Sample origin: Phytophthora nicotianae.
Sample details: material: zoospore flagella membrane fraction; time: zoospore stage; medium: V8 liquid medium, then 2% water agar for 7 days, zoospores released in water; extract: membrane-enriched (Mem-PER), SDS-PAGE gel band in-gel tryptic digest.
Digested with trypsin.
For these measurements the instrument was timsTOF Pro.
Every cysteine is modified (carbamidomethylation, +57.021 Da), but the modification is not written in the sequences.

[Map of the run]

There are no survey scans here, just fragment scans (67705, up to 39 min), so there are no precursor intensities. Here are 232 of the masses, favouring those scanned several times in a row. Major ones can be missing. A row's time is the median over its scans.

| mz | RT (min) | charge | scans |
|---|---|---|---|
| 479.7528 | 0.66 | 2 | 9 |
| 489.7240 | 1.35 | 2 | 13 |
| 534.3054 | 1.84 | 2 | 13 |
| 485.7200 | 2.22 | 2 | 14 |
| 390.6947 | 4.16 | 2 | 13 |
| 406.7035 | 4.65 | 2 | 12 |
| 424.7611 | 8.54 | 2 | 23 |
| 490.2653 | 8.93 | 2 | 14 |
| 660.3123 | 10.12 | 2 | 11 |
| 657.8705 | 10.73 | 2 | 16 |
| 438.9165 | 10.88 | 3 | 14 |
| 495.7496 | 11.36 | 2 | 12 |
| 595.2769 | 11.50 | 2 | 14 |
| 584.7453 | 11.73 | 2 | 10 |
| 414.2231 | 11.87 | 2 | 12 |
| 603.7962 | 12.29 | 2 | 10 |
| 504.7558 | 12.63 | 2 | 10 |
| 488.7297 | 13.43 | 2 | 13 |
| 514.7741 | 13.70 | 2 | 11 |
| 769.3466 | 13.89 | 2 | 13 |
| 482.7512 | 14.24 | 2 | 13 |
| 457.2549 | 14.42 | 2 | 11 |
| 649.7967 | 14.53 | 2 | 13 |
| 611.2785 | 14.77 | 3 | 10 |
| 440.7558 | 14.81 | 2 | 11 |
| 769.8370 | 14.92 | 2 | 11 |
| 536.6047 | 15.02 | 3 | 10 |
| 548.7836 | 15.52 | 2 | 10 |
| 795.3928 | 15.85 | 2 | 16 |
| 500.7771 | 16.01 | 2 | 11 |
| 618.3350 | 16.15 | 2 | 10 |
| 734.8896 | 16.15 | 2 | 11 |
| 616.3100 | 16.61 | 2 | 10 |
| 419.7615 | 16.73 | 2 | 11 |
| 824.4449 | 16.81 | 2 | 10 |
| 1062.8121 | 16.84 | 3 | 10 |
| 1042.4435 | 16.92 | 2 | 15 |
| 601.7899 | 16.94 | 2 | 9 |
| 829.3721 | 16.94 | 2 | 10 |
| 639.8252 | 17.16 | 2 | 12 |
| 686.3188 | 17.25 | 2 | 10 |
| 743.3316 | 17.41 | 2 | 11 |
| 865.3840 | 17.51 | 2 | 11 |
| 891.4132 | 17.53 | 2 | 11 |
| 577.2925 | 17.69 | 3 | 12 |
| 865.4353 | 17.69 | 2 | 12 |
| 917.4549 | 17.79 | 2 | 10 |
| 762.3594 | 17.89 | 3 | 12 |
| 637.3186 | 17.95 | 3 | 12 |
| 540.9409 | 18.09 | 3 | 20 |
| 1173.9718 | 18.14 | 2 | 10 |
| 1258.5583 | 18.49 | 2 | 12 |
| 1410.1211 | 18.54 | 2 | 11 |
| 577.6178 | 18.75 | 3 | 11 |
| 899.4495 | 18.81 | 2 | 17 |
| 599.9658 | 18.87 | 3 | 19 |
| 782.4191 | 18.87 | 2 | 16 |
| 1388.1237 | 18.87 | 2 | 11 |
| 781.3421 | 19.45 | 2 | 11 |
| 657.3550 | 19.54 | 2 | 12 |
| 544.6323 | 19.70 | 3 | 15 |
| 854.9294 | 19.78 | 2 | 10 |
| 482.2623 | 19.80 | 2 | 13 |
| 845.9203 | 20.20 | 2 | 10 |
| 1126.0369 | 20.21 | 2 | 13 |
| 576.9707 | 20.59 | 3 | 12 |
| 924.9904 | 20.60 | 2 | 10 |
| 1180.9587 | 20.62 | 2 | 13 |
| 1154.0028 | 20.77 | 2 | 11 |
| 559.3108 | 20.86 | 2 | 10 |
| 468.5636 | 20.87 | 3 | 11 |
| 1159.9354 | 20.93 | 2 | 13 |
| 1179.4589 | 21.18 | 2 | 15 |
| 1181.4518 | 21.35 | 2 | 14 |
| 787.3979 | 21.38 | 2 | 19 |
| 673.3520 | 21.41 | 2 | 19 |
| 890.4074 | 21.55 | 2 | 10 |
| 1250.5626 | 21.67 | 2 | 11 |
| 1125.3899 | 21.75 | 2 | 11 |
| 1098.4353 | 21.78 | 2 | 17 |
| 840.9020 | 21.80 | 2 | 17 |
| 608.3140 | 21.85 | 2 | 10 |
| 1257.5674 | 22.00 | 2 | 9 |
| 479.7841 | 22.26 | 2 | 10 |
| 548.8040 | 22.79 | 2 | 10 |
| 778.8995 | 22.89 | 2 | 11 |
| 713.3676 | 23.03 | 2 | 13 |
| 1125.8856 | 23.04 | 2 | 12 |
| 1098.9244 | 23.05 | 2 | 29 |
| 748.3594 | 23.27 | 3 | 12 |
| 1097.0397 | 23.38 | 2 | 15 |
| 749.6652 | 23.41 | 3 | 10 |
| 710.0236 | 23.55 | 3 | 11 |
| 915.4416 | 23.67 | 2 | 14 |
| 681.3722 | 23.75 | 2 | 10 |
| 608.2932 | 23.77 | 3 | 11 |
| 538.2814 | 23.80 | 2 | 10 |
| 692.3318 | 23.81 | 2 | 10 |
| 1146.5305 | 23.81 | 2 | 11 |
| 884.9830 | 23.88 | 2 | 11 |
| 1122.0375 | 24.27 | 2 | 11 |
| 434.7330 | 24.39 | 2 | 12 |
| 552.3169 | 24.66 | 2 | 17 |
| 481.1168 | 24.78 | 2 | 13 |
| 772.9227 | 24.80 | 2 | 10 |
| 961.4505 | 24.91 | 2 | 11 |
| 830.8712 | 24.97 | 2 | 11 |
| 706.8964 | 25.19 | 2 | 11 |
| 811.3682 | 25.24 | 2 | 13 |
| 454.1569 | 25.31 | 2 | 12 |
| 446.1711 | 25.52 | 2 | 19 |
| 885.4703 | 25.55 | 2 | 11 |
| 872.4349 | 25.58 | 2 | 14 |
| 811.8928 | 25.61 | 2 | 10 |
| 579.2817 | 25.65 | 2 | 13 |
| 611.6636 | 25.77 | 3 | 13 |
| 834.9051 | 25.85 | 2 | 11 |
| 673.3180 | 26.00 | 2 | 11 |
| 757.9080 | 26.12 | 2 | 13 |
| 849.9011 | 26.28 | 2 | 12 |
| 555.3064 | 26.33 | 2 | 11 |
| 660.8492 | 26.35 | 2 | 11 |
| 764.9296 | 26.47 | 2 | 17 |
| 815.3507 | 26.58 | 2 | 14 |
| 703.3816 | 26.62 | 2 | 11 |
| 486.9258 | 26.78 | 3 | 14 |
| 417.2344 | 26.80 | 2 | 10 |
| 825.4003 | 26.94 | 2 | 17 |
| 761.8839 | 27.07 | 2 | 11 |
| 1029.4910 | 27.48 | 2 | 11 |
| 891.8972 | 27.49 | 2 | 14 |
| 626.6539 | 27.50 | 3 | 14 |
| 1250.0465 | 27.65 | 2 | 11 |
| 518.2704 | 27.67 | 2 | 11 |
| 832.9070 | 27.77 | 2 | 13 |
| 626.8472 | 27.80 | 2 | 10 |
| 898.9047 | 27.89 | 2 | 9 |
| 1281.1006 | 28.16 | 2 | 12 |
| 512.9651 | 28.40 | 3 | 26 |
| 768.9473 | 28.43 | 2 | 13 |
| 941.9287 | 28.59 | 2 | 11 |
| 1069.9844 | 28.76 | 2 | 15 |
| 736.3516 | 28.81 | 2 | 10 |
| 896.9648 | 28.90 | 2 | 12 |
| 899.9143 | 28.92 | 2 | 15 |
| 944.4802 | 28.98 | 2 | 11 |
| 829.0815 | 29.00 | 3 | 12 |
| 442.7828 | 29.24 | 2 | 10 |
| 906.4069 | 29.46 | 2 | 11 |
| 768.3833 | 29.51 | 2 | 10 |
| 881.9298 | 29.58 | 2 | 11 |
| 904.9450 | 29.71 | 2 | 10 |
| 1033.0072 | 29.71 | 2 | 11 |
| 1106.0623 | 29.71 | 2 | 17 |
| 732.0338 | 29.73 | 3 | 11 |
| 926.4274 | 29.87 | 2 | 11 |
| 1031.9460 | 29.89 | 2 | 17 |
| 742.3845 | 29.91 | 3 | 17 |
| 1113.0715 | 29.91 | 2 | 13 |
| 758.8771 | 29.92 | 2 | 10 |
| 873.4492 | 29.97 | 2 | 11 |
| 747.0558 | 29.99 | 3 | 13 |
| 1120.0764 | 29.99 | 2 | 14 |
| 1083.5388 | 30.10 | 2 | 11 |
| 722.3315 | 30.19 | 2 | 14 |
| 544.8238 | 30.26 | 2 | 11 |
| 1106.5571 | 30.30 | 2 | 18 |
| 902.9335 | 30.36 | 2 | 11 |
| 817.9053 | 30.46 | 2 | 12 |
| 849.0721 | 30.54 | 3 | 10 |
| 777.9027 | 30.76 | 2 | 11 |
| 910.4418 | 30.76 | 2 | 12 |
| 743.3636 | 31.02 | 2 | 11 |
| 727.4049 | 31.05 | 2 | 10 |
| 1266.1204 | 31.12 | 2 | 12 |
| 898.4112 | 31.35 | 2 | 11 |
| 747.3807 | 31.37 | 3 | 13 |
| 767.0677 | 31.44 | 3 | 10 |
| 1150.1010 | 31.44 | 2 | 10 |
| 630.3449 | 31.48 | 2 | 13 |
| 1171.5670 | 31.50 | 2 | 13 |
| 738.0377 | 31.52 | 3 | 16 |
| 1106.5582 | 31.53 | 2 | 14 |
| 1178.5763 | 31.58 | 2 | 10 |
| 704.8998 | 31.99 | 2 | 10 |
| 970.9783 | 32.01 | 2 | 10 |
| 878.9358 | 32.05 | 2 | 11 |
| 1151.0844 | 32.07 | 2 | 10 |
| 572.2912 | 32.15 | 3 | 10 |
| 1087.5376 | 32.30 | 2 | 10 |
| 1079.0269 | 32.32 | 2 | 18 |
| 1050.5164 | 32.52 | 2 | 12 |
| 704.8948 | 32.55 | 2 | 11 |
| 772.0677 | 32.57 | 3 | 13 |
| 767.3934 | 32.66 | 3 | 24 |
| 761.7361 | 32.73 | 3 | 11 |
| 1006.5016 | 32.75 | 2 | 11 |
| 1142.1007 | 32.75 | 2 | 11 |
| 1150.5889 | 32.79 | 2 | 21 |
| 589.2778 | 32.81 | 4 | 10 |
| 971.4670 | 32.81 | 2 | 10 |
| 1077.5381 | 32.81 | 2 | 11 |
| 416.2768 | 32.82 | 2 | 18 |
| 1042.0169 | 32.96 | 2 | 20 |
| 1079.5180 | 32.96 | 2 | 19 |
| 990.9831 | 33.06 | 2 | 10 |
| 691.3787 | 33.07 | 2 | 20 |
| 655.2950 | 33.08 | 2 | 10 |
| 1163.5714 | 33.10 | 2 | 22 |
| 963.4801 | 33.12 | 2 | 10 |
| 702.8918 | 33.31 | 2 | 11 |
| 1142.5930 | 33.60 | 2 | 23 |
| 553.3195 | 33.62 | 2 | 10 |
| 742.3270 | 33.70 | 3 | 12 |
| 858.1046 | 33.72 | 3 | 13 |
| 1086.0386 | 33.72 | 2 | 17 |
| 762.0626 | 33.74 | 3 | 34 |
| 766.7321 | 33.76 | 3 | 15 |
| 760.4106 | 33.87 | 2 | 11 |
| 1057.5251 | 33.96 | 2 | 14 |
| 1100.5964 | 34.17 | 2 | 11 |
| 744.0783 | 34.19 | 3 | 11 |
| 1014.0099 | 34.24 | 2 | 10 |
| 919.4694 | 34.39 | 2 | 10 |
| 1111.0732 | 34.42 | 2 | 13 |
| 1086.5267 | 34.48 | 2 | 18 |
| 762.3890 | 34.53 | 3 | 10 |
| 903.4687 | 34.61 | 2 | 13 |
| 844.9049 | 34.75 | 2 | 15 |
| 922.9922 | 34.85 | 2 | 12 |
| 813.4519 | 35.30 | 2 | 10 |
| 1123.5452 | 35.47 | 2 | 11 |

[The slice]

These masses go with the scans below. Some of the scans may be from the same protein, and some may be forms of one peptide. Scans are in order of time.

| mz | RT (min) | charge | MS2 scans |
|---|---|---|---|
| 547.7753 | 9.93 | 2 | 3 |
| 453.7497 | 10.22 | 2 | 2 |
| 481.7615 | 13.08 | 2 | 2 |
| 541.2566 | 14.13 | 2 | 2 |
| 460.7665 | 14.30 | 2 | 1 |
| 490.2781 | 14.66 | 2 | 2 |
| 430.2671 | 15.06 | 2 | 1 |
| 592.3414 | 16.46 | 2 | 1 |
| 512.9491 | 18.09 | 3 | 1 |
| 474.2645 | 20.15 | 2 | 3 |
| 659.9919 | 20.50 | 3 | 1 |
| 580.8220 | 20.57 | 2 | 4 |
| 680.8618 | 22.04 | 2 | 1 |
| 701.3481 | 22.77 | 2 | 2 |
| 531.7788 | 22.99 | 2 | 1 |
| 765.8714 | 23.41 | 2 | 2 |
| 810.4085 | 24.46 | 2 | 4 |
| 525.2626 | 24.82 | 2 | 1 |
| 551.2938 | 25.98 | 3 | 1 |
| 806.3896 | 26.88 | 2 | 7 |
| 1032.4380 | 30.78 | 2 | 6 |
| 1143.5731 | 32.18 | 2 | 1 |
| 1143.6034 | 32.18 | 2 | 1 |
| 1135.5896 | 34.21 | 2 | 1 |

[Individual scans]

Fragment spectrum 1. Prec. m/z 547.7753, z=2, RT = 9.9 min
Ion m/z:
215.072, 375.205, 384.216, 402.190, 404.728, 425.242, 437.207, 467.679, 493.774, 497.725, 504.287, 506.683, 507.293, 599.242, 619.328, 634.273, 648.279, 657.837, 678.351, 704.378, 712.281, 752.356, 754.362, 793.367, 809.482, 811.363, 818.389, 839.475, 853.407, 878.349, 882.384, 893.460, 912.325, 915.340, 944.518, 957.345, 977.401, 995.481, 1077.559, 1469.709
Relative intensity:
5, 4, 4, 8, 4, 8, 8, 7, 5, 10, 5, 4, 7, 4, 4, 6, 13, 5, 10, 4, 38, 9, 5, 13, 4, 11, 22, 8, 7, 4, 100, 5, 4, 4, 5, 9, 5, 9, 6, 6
Plausible peptides:
* VIAVDM[+15.9949]QM[+15.9949]R (prob. 85%)
Peak labels:
712.281,y5
882.384,y7
995.481,y8
648.279,y5-64

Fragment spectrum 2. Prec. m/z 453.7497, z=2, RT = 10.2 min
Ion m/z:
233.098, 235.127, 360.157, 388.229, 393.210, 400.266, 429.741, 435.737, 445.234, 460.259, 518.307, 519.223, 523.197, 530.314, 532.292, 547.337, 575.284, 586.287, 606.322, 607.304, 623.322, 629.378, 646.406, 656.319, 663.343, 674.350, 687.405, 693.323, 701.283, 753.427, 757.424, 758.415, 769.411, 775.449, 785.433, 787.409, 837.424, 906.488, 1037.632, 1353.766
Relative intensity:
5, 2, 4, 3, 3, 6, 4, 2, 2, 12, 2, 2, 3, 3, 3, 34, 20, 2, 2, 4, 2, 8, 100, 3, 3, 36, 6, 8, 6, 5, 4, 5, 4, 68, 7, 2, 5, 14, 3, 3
Plausible peptides:
* MEVFRPK (prob. 99%)
Peak labels:
400.266,y3
547.337,y4
646.406,y5
775.449,y6
388.229,y6(2+)
360.157,b3
530.314,y4-17
629.378,y5-17
758.415,y6-17
233.098,a2
445.234,precursor-17(2+)
906.488,precursor
532.292,internal EVFR

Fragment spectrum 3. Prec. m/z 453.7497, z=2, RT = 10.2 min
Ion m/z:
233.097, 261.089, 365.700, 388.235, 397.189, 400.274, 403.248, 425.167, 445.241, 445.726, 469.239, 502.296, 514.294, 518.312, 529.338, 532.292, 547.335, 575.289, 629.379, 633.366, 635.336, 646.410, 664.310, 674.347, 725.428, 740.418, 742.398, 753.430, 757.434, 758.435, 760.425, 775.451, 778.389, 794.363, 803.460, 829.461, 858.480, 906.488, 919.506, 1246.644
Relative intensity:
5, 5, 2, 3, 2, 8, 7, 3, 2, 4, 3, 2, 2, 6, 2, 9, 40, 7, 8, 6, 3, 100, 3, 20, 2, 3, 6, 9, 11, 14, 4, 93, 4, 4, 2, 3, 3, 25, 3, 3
Same precursor as scan 2 and at about the same time. Shared peaks include scan 2's y3, y4, y5, y6 and y6(2+).
Plausible peptides:
* MEVFRPK (prob. 98%)
Peak labels:
400.274,y3
547.335,y4
646.410,y5
775.451,y6
388.235,y6(2+)
261.089,b2
629.379,y5-17
757.434,y6-18
758.435,y6-17
233.097,a2
445.241,precursor-17(2+)
906.488,precursor
403.248,internal VFR
532.292,internal EVFR

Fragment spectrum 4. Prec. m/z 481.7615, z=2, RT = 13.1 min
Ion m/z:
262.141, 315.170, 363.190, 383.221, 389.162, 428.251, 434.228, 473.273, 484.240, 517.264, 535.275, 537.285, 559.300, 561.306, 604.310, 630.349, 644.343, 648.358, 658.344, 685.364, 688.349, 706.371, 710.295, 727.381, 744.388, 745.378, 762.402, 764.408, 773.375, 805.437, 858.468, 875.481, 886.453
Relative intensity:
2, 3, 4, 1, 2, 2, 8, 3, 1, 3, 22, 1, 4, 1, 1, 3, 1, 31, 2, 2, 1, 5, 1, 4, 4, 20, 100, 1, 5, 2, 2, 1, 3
Plausible peptides:
* SLNLTATDK (prob. 99%)
Peak labels:
262.141,y2
363.190,y3
434.228,y4
535.275,y5
648.358,y6
762.402,y7
875.481,y8
315.170,b3
428.251,b4
517.264,y5-18
630.349,y6-18
744.388,y7-18
745.378,y7-17
858.468,y8-17

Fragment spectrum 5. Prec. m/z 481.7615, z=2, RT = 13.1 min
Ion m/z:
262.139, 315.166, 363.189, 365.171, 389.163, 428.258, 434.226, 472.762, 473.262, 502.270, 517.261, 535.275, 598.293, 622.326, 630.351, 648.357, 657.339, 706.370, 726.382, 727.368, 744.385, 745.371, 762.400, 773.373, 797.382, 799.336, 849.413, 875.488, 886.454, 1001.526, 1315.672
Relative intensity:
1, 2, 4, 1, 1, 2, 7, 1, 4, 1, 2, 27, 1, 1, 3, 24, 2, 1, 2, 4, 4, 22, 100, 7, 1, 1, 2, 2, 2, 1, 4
Same precursor as scan 4 and at about the same time. Shared peaks include that scan's b4, y2, y3, y4, y5, y6, y7 and y8.
Plausible peptides:
* SLNLTATDK (prob. 99%)
Peak labels:
262.139,y2
363.189,y3
434.226,y4
535.275,y5
648.357,y6
762.400,y7
875.488,y8
315.166,b3
428.258,b4
517.261,y5-18
630.351,y6-18
744.385,y7-18
745.371,y7-17
472.762,precursor-18(2+)

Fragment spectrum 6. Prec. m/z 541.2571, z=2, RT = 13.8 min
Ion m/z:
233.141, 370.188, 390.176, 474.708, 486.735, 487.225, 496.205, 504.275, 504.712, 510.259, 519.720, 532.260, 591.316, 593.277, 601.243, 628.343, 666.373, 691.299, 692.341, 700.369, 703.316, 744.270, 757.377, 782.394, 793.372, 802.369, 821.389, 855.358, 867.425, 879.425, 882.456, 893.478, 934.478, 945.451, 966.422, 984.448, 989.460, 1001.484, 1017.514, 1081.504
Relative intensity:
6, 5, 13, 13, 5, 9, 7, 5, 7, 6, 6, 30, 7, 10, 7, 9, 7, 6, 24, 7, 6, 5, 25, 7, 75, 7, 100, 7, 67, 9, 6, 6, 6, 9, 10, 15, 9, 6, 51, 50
Plausible peptides:
* M[+15.9949]LEVM[+15.9949]GVDR (prob. 99%)
Peak labels:
593.277,y5
692.341,y6
821.389,y7
934.478,y8
390.176,b3
628.343,y6-64
532.260,precursor-18(2+)

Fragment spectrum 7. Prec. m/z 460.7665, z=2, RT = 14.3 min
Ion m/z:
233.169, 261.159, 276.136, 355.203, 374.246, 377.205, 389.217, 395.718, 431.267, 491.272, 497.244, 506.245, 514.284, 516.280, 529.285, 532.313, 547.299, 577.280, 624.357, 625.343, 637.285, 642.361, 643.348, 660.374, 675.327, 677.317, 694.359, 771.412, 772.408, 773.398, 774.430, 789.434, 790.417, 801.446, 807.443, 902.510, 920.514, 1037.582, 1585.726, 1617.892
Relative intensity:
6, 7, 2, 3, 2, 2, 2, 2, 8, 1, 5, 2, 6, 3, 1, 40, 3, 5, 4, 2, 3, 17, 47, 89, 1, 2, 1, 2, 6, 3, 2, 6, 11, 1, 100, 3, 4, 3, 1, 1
Plausible peptides:
* IFQTGLNK (prob. 99%)
Peak labels:
374.246,y3
431.267,y4
532.313,y5
807.443,y7
261.159,b2
389.217,b3
547.299,b5
660.374,b6
774.430,b7
789.434,y7-18
790.417,y7-17
395.718,y7-17(2+)
529.285,b5-18
642.361,b6-18
643.348,b6-17
233.169,a2
276.136,internal FQ

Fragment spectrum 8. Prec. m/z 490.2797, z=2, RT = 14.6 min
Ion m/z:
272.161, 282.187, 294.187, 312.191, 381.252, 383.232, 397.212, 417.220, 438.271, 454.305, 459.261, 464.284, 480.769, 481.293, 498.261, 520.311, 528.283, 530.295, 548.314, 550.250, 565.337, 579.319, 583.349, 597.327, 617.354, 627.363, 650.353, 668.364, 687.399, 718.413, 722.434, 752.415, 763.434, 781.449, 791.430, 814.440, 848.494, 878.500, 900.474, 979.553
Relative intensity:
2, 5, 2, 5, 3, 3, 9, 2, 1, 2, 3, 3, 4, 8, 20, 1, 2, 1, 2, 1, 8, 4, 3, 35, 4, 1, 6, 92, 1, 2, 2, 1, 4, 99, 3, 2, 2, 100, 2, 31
Plausible peptides:
* TPLAVTYSK (prob. 99%)
Peak labels:
397.212,y3
498.261,y4
597.327,y5
668.364,y6
781.449,y7
878.500,y8
312.191,b3
383.232,b4
583.349,b6
579.319,y5-18
650.353,y6-18
763.434,y7-18
294.187,b3-18
464.284,b5-18
565.337,b6-18
979.553,precursor
272.161,internal AVT
381.252,internal PLAV

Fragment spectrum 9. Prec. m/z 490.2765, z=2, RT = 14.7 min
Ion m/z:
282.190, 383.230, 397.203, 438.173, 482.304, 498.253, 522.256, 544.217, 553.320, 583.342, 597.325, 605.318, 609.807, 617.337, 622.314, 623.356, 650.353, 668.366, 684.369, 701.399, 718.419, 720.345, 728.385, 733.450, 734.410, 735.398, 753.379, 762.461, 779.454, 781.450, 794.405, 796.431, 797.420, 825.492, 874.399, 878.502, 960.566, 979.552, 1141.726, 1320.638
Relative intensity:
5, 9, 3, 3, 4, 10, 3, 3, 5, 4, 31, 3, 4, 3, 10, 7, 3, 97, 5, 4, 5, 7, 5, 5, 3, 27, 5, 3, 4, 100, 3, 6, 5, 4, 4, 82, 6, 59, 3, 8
Same precursor as scan 8 and at about the same time. Recurring here: that scan's b4, b6, y3, y4, y5, y6, y7 and y8.
Plausible peptides:
* TPLAVTYSK (prob. 99%)
Peak labels:
397.203,y3
498.253,y4
597.325,y5
668.366,y6
781.450,y7
878.502,y8
383.230,b4
482.304,b5
583.342,b6
650.353,y6-18
728.385,b7-18
979.552,precursor

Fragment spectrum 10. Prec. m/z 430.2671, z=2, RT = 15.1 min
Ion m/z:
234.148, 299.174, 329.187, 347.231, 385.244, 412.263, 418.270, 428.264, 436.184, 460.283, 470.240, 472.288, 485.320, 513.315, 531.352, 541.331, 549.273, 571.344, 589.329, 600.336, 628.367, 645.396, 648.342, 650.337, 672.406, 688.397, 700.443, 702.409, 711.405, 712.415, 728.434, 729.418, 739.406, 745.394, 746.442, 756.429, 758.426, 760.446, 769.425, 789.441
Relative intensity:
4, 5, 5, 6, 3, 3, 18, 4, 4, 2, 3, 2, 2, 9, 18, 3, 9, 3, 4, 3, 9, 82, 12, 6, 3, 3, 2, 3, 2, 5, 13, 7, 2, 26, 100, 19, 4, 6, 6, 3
Plausible peptides:
* LTNLALSK (prob. 99%)
Peak labels:
234.148,y2
347.231,y3
418.270,y4
531.352,y5
645.396,y6
746.442,y7
329.187,b3
513.315,b5
628.367,y6-17
728.434,y7-18
729.418,y7-17
299.174,internal NLA
385.244,internal LALS

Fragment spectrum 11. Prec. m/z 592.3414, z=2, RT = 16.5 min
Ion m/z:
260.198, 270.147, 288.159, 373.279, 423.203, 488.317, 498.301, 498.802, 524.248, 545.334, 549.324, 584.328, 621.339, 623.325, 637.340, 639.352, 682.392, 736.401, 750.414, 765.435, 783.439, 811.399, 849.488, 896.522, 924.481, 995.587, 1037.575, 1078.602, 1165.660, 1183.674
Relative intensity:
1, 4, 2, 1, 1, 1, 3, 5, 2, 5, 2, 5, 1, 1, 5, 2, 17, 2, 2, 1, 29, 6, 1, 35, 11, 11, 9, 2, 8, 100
Plausible peptides:
* STVLTHGDLLK (prob. 99%)
Peak labels:
260.198,y2
373.279,y3
488.317,y4
545.334,y5
682.392,y6
783.439,y7
896.522,y8
995.587,y9
498.301,y9(2+)
288.159,b3
639.352,b6
811.399,b8
924.481,b9
1037.575,b10
765.435,y7-18
270.147,b3-18
621.339,b6-18
1183.674,precursor
423.203,internal HGDL

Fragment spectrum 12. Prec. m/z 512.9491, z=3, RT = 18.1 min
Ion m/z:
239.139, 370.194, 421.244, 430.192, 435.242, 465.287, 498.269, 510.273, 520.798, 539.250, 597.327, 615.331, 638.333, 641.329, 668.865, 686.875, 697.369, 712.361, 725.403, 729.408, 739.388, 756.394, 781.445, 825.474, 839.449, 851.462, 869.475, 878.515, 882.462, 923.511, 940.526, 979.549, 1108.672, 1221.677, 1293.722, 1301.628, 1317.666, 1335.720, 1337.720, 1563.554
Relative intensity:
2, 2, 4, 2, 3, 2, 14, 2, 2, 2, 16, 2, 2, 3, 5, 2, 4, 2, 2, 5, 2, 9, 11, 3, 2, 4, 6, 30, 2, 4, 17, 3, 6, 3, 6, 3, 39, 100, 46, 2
Compared with scan 8, this peptide measures about 557.28 Da heavier. Recurring here: scan 8's y5, y7 and y8. Moved by the same mass: that scan's b3 to 869.475 (b8 here), b4 to 940.526 (b9 here).
Plausible peptides:
* SLNDKTPLAVTYSK (prob. 99%)
Peak labels:
597.327,y5
781.445,y7
878.515,y8
979.549,y9
668.865,y12(2+)
725.403,y13(2+)
430.192,b4
756.394,b7
869.475,b8
435.242,b8(2+)
940.526,b9
641.329,b6-18
851.462,b8-18

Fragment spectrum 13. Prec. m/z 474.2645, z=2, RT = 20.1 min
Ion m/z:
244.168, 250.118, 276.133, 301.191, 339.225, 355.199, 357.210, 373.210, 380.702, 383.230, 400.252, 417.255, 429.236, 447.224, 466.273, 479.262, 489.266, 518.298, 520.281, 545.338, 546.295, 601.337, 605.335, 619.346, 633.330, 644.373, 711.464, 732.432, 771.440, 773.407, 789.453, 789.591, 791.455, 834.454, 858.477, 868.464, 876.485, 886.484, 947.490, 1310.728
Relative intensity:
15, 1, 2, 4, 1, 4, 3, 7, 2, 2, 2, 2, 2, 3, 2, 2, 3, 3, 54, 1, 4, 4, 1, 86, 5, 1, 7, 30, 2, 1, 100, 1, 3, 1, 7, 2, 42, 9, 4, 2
Plausible peptides:
* ASGLVFEPK (prob. 99%)
Peak labels:
244.168,y2
373.210,y3
520.281,y4
619.346,y5
732.432,y6
789.453,y7
876.485,y8
355.199,y3-18
601.337,y5-18
771.440,y7-18
858.477,y8-18

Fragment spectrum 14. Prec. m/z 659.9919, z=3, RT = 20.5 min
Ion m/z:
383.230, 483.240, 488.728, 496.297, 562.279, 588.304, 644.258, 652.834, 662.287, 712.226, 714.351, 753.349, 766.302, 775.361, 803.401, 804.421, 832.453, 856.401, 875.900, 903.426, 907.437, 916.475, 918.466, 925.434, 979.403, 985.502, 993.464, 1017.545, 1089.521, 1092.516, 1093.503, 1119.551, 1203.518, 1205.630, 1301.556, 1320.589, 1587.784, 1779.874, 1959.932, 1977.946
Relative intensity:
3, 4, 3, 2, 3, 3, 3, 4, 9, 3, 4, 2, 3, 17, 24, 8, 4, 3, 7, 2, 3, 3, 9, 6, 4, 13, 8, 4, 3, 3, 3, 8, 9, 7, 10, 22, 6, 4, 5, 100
Plausible peptides:
* KVYCFASHPLLN[+0.9840]GDAER (prob. 80%)
Peak labels:
775.361,y7
985.502,y9
714.351,y13(2+)
875.900,y15(2+)
925.434,y16(2+)
856.401,b7
993.464,b8
488.728,b8-17(2+)
1977.946,precursor

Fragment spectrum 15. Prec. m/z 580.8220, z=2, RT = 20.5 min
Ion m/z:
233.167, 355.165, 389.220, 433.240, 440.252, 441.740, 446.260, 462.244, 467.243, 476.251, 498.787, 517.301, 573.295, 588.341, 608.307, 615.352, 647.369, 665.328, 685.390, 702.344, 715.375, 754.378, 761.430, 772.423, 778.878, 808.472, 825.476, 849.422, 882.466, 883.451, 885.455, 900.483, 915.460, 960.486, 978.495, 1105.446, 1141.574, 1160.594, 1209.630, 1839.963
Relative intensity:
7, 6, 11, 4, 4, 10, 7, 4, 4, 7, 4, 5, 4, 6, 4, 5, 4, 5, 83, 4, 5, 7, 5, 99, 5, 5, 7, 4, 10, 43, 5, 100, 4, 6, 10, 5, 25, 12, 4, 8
Plausible peptides:
* FIQSPAADIAK (prob. 99%)
Peak labels:
446.260,y4
517.301,y5
588.341,y6
685.390,y7
772.423,y8
900.483,y9
389.220,b3
476.251,b4
715.375,b7
882.466,y9-18
883.451,y9-17
441.740,y9-18(2+)
233.167,a2
355.165,internal PAAD

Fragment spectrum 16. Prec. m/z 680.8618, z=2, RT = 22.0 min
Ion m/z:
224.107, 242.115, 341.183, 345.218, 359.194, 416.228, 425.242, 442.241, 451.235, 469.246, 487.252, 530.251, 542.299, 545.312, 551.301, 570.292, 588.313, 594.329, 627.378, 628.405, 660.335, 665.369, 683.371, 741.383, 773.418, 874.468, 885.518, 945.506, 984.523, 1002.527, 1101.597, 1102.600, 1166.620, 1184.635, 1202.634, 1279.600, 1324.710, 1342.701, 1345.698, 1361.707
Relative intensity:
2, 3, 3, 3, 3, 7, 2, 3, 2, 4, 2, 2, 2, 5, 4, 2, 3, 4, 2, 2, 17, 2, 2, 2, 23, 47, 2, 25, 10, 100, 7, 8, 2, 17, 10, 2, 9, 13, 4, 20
Plausible peptides:
* ASTVGATLDEAVAR (prob. 99%)
Peak labels:
545.312,y5
660.335,y6
773.418,y7
874.468,y8
945.506,y9
1002.527,y10
1101.597,y11
551.301,y11(2+)
1202.634,y12
359.194,b4
487.252,b6
984.523,y10-18
542.299,y11-18(2+)
1184.635,y12-18
242.115,b3-18
341.183,b4-18
469.246,b6-18
570.292,b7-18
683.371,b8-18
1102.600,y11 iso1

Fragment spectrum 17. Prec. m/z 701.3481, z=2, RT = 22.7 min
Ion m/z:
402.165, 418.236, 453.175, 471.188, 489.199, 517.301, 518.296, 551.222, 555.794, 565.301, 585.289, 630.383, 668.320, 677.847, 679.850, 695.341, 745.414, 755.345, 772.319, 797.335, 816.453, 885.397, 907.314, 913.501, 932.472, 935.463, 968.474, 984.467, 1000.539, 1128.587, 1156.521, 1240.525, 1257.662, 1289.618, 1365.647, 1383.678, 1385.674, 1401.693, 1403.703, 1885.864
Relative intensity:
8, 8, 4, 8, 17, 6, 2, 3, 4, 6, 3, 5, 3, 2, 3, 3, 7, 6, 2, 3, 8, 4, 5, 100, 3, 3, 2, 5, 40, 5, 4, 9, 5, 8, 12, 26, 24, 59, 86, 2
Plausible peptides:
* SGEQSPADIVGDVK (prob. 99%)
Peak labels:
418.236,y4
517.301,y5
630.383,y6
745.414,y7
816.453,y8
913.501,y9
1000.539,y10
1128.587,y11
1257.662,y12
402.165,b4
489.199,b5
772.319,b8
885.397,b9
984.467,b10
1156.521,b12
555.794,y11-18(2+)
471.188,b5-18
1401.693,precursor

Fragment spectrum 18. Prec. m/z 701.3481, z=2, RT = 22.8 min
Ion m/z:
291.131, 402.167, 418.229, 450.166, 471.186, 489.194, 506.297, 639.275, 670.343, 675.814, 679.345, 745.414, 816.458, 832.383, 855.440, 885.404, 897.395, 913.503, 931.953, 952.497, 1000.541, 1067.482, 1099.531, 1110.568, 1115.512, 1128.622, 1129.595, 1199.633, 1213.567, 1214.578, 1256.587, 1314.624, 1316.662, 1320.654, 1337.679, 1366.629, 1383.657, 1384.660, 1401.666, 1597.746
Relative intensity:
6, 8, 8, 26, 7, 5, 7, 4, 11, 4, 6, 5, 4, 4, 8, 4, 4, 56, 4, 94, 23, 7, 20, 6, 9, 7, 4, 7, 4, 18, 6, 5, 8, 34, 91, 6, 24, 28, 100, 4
The same precursor as scan 17 and at about the same time. Shared peaks include scan 17's b4, b5, b9, y4, y7, y8, y9 and y10.
Plausible peptides:
* SGEQSPADIVGDVK (prob. 90%)
Peak labels:
418.229,y4
745.414,y7
816.458,y8
913.503,y9
1000.541,y10
402.167,b4
489.194,b5
885.404,b9
1110.568,y11-18
471.186,b5-18
639.275,b7-18

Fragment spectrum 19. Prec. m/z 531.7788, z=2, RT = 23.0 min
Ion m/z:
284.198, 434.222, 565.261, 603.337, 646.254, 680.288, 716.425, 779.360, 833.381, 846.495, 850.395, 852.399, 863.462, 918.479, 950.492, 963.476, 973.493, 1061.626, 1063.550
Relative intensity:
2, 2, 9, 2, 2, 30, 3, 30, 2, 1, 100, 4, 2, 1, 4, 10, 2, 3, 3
Compared with scan 1, this peptide measures about 31.99 Da lighter. Shifted by that mass: that scan's y5 to 680.288, y7 to 850.395, y8 to 963.476.
Plausible peptides:
* VIAVDMQMR (prob. 99%)
Peak labels:
434.222,y3
565.261,y4
680.288,y5
779.360,y6
850.395,y7
963.476,y8
284.198,b3

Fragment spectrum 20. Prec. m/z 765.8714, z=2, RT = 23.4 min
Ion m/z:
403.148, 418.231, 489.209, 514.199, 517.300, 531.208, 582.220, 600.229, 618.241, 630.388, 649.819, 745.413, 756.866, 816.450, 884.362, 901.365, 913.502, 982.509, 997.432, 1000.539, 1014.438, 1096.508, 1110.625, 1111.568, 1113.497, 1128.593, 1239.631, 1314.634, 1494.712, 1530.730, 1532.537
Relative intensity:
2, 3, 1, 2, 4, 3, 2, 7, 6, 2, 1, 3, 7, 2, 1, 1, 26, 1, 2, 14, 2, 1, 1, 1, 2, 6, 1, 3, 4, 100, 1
Relative to scan 17, this peptide measures about 129.05 Da heavier. Recurring here: that scan's y4, y5, y6, y7, y8, y9, y10 and y11. Moved by the same mass: scan 17's b4 to 531.208 (b5 here), b5 to 618.241 (b6 here), b8 to 901.365 (b9 here), b9 to 1014.438 (b10 here).
Plausible peptides:
* ESGEQSPADIVGDVK (prob. 99%)
Peak labels:
418.231,y4
517.300,y5
630.388,y6
745.413,y7
816.450,y8
913.502,y9
1000.539,y10
1128.593,y11
403.148,b4
531.208,b5
618.241,b6
901.365,b9
1014.438,b10
1111.568,y11-17
1239.631,y12-18
600.229,b6-18
756.866,precursor-18(2+)
1530.730,precursor

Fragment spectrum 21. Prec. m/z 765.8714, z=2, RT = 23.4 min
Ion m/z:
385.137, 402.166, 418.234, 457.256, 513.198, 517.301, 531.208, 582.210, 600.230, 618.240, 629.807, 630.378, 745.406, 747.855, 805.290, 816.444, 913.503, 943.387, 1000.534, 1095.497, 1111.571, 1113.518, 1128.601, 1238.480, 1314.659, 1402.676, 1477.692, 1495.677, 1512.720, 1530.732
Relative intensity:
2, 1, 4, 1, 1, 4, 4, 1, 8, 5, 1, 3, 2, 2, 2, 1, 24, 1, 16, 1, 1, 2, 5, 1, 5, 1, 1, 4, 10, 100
The same precursor as scan 20 and at about the same time. Recurring here: that scan's y4, y5, y6, y7, y8, y9, y10 and y11.
Plausible peptides:
* ESGEQSPADIVGDVK (prob. 99%)
Peak labels:
418.234,y4
517.301,y5
630.378,y6
745.406,y7
816.444,y8
913.503,y9
457.256,y9(2+)
1000.534,y10
1128.601,y11
1314.659,y13
531.208,b5
618.240,b6
1113.518,b11
1111.571,y11-17
385.137,b4-18
513.198,b5-18
600.230,b6-18
1095.497,b11-18
1530.732,precursor
402.166,internal SGEQ

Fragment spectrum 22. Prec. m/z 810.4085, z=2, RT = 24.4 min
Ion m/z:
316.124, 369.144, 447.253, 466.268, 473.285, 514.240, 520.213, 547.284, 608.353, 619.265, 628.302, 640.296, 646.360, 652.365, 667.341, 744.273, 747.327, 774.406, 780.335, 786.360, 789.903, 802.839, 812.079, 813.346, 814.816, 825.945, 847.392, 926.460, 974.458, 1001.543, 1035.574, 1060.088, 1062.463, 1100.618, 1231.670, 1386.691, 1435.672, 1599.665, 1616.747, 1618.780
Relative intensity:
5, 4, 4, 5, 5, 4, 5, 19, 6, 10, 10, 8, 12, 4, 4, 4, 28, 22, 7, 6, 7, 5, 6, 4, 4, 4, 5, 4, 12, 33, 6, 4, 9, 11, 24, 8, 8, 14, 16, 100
Plausible peptides:
* FADGEVQVQVGESVR (prob. 90%)
Peak labels:
547.284,y5
646.360,y6
774.406,y7
1001.543,y9
1100.618,y10
520.213,b5
619.265,b6
747.327,b7
974.458,b9
316.124,b3-18

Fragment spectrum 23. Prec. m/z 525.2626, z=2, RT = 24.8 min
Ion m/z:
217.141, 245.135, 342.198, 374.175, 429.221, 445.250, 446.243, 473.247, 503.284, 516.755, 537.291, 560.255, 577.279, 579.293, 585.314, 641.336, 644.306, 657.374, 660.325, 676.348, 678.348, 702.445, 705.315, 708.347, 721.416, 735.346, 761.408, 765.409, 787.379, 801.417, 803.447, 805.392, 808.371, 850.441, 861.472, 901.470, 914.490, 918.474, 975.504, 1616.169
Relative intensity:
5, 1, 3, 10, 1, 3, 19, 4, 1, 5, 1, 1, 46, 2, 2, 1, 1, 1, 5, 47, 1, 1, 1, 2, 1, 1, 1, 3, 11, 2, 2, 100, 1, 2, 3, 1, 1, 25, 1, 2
Plausible peptides:
* MLEVMGVDR (prob. 99%)
Peak labels:
446.243,y4
577.279,y5
676.348,y6
805.392,y7
918.474,y8
245.135,b2
374.175,b3
473.247,b4
560.255,y5-17
787.379,y7-18
217.141,a2
445.250,a4
516.755,precursor-17(2+)

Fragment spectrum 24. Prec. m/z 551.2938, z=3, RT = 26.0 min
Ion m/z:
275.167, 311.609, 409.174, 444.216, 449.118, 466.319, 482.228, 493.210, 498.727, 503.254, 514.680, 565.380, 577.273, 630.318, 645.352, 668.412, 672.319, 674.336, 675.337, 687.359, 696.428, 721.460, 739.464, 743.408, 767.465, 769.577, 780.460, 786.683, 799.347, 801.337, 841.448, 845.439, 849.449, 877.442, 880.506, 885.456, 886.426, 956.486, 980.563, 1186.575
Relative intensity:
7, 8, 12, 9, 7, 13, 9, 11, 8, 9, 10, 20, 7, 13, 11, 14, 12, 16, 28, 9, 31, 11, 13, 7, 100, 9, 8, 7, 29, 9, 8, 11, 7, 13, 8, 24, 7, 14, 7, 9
Plausible peptides:
* RPLVVMAPNPECLR (prob. 90%)
Peak labels:
577.273,y4
674.336,y5
956.486,y8
1186.575,y10
466.319,b4
565.380,b5
696.428,b6
767.465,b7

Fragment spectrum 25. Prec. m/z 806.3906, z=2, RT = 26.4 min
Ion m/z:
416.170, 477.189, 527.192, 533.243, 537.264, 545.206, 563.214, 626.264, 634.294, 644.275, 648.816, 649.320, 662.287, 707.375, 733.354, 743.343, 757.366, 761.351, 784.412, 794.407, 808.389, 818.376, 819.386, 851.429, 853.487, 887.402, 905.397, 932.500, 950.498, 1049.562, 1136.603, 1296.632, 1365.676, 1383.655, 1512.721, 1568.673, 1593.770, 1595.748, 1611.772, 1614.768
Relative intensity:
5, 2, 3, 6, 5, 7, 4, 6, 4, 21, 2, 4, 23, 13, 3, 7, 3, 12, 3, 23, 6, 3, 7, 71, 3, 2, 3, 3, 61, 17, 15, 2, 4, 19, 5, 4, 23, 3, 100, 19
Plausible peptides:
* VESCSVVGSGLENFK (prob. 99%)
Peak labels:
537.264,y4
707.375,y6
794.407,y7
851.429,y8
950.498,y9
1049.562,y10
1136.603,y11
1296.632,y12
648.816,y12(2+)
1383.655,y13
1512.721,y14
563.214,b5
662.287,b6
761.351,b7
818.376,b8
905.397,b9
932.500,y9-18
545.206,b5-18
644.275,b6-18
743.343,b7-18
887.402,b9-18
733.354,a7
1611.772,precursor

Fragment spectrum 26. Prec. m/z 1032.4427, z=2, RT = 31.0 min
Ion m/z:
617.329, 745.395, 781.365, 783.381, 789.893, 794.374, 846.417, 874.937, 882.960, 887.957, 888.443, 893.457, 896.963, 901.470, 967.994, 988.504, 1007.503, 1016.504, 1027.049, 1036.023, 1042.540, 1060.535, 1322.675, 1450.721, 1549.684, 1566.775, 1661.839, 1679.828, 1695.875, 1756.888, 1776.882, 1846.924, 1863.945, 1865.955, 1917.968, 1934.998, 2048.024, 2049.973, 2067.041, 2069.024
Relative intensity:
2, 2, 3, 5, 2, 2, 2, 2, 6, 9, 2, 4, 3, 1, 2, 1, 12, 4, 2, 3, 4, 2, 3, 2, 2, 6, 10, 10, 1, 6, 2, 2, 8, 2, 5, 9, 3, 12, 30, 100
Plausible peptides: no confident match

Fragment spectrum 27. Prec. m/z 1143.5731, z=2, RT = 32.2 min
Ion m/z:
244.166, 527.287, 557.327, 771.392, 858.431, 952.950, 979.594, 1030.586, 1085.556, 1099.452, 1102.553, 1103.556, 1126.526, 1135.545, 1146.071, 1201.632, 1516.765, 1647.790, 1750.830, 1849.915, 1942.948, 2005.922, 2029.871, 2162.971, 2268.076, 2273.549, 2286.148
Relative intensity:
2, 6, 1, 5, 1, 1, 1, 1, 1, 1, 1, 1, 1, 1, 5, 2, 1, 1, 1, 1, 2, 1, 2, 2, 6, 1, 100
Plausible peptides:
* LIDESNVSQVVVM[+15.9949]DTIPADPK (prob. 90%)
Peak labels:
244.166,y2
527.287,y5
1102.553,y10
1201.632,y11
771.392,b7
858.431,b8
1085.556,b10
1103.556,y10 iso1

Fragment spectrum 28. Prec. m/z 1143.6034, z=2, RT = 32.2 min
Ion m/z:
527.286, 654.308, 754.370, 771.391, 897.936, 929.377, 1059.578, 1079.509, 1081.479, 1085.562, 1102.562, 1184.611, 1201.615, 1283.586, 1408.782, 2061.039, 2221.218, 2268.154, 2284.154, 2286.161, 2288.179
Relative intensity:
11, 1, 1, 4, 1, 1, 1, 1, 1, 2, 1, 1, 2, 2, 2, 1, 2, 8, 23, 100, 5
Same precursor as scan 27 and at about the same time. The peaks in common include that scan's b7, b10, y5, y10 and y11.
Plausible peptides:
* LIDESNVSQVVVM[+15.9949]DTIPADPK (prob. 60%)
Peak labels:
527.286,y5
1102.562,y10
1201.615,y11
771.391,b7
1085.562,b10
1184.611,b11
654.308,b6-18
754.370,b7-17
2286.161,precursor

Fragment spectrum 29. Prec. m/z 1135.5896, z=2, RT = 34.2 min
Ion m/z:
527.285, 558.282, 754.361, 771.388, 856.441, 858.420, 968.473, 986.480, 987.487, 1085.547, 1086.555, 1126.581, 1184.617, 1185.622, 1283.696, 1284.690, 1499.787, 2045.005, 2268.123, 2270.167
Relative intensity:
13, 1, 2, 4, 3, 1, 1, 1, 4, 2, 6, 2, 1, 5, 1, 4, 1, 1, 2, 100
Against scan 27, the neutral mass is about 15.97 Da lighter. The peaks in common include scan 27's b7, b8, b10 and y5.
Plausible peptides:
* LIDESNVSQVVVMDTIPADPK (prob. 90%)
Peak labels:
527.285,y5
856.441,y8
987.487,y9
1086.555,y10
1185.622,y11
1284.690,y12
1499.787,y14
558.282,b5
771.388,b7
858.420,b8
986.480,b9
1085.547,b10
1184.617,b11
1283.696,b12
754.361,b7-17
968.473,b9-18
1126.581,precursor-18(2+)
2270.167,precursor

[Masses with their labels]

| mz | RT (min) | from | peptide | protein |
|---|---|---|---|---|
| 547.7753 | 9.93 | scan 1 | VIAVDM[+15.9949]QM[+15.9949]R | ribose-phosphate diphosphokinase (W2H2Q6) |
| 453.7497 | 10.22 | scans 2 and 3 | MEVFRPK | AMP-dependent synthetase/ligase domain-containing protein (W2N0N6) |
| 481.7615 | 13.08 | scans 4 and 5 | SLNLTATDK | AMP-dependent synthetase/ligase domain-containing protein (W2N0N6) |
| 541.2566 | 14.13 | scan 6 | M[+15.9949]LEVM[+15.9949]GVDR | ribose-phosphate diphosphokinase (W2H2Q6) |
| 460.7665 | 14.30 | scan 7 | IFQTGLNK | ribose-phosphate diphosphokinase (W2H2Q6) |
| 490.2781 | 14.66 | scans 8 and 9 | TPLAVTYSK | AMP-dependent synthetase/ligase domain-containing protein (W2N0N6) |
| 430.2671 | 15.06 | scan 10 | LTNLALSK | ribose-phosphate diphosphokinase (W2H2Q6) |
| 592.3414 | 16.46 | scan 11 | STVLTHGDLLK | AMP-dependent synthetase/ligase domain-containing protein (W2N0N6) |
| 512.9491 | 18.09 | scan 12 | SLNDKTPLAVTYSK | AMP-dependent synthetase/ligase domain-containing protein (W2N0N6) |
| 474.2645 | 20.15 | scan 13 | ASGLVFEPK | AMP-dependent synthetase/ligase domain-containing protein (W2N0N6) |
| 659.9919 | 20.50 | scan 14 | KVYCFASHPLLN[+0.9840]GDAER (uncertain) | ribose-phosphate diphosphokinase (W2H2Q6), if the peptide is right |
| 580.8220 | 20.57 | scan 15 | FIQSPAADIAK | ribose-phosphate diphosphokinase (W2H2Q6) |
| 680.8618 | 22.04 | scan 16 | ASTVGATLDEAVAR | AMP-dependent synthetase/ligase domain-containing protein (W2N0N6) |
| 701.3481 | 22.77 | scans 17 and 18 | SGEQSPADIVGDVK | ribose-phosphate diphosphokinase (W2H2Q6) |
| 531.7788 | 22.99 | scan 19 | VIAVDMQMR | ribose-phosphate diphosphokinase (W2H2Q6) |
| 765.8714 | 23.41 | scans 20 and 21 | ESGEQSPADIVGDVK | ribose-phosphate diphosphokinase (W2H2Q6) |
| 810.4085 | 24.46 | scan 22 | FADGEVQVQVGESVR | ribose-phosphate diphosphokinase (W2H2Q6) |
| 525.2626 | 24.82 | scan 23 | MLEVMGVDR | ribose-phosphate diphosphokinase (W2H2Q6) |
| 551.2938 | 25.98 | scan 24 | RPLVVMAPNPECLR | ribose-phosphate diphosphokinase (W2H2Q6) |
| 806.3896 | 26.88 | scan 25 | VESCSVVGSGLENFK | AMP-dependent synthetase/ligase domain-containing protein (W2N0N6) |
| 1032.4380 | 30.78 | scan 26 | unknown | - |
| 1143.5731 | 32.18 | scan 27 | LIDESNVSQVVVM[+15.9949]DTIPADPK | ribose-phosphate diphosphokinase (W2H2Q6) |
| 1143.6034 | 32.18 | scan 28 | LIDESNVSQVVVM[+15.9949]DTIPADPK (uncertain) | ribose-phosphate diphosphokinase (W2H2Q6), if the peptide is right |
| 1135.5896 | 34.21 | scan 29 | LIDESNVSQVVVMDTIPADPK | ribose-phosphate diphosphokinase (W2H2Q6) |

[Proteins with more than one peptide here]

- Scans 1, 6, 7, 10, 15, 17, 18, 19, 20, 21, 22, 23, 24, 27 and 29: 10 peptides of ribose-phosphate diphosphokinase (L914_06408, W2H2Q6). These scans cover residues 163-177, 239-267, 303-316, 320-327, 347-361, 381-388 and 409-429 of its 475 residues. Scans 14 and 28 may belong here too.
- Scans 2, 3, 4, 5, 8, 9, 11, 12, 13, 16 and 25: 8 peptides of AMP-dependent synthetase/ligase domain-containing protein (L914_12189, W2N0N6). These scans cover residues 20-33, 122-130, 154-160, 201-214, 223-233, 241-249 and 291-305 of its 307 residues.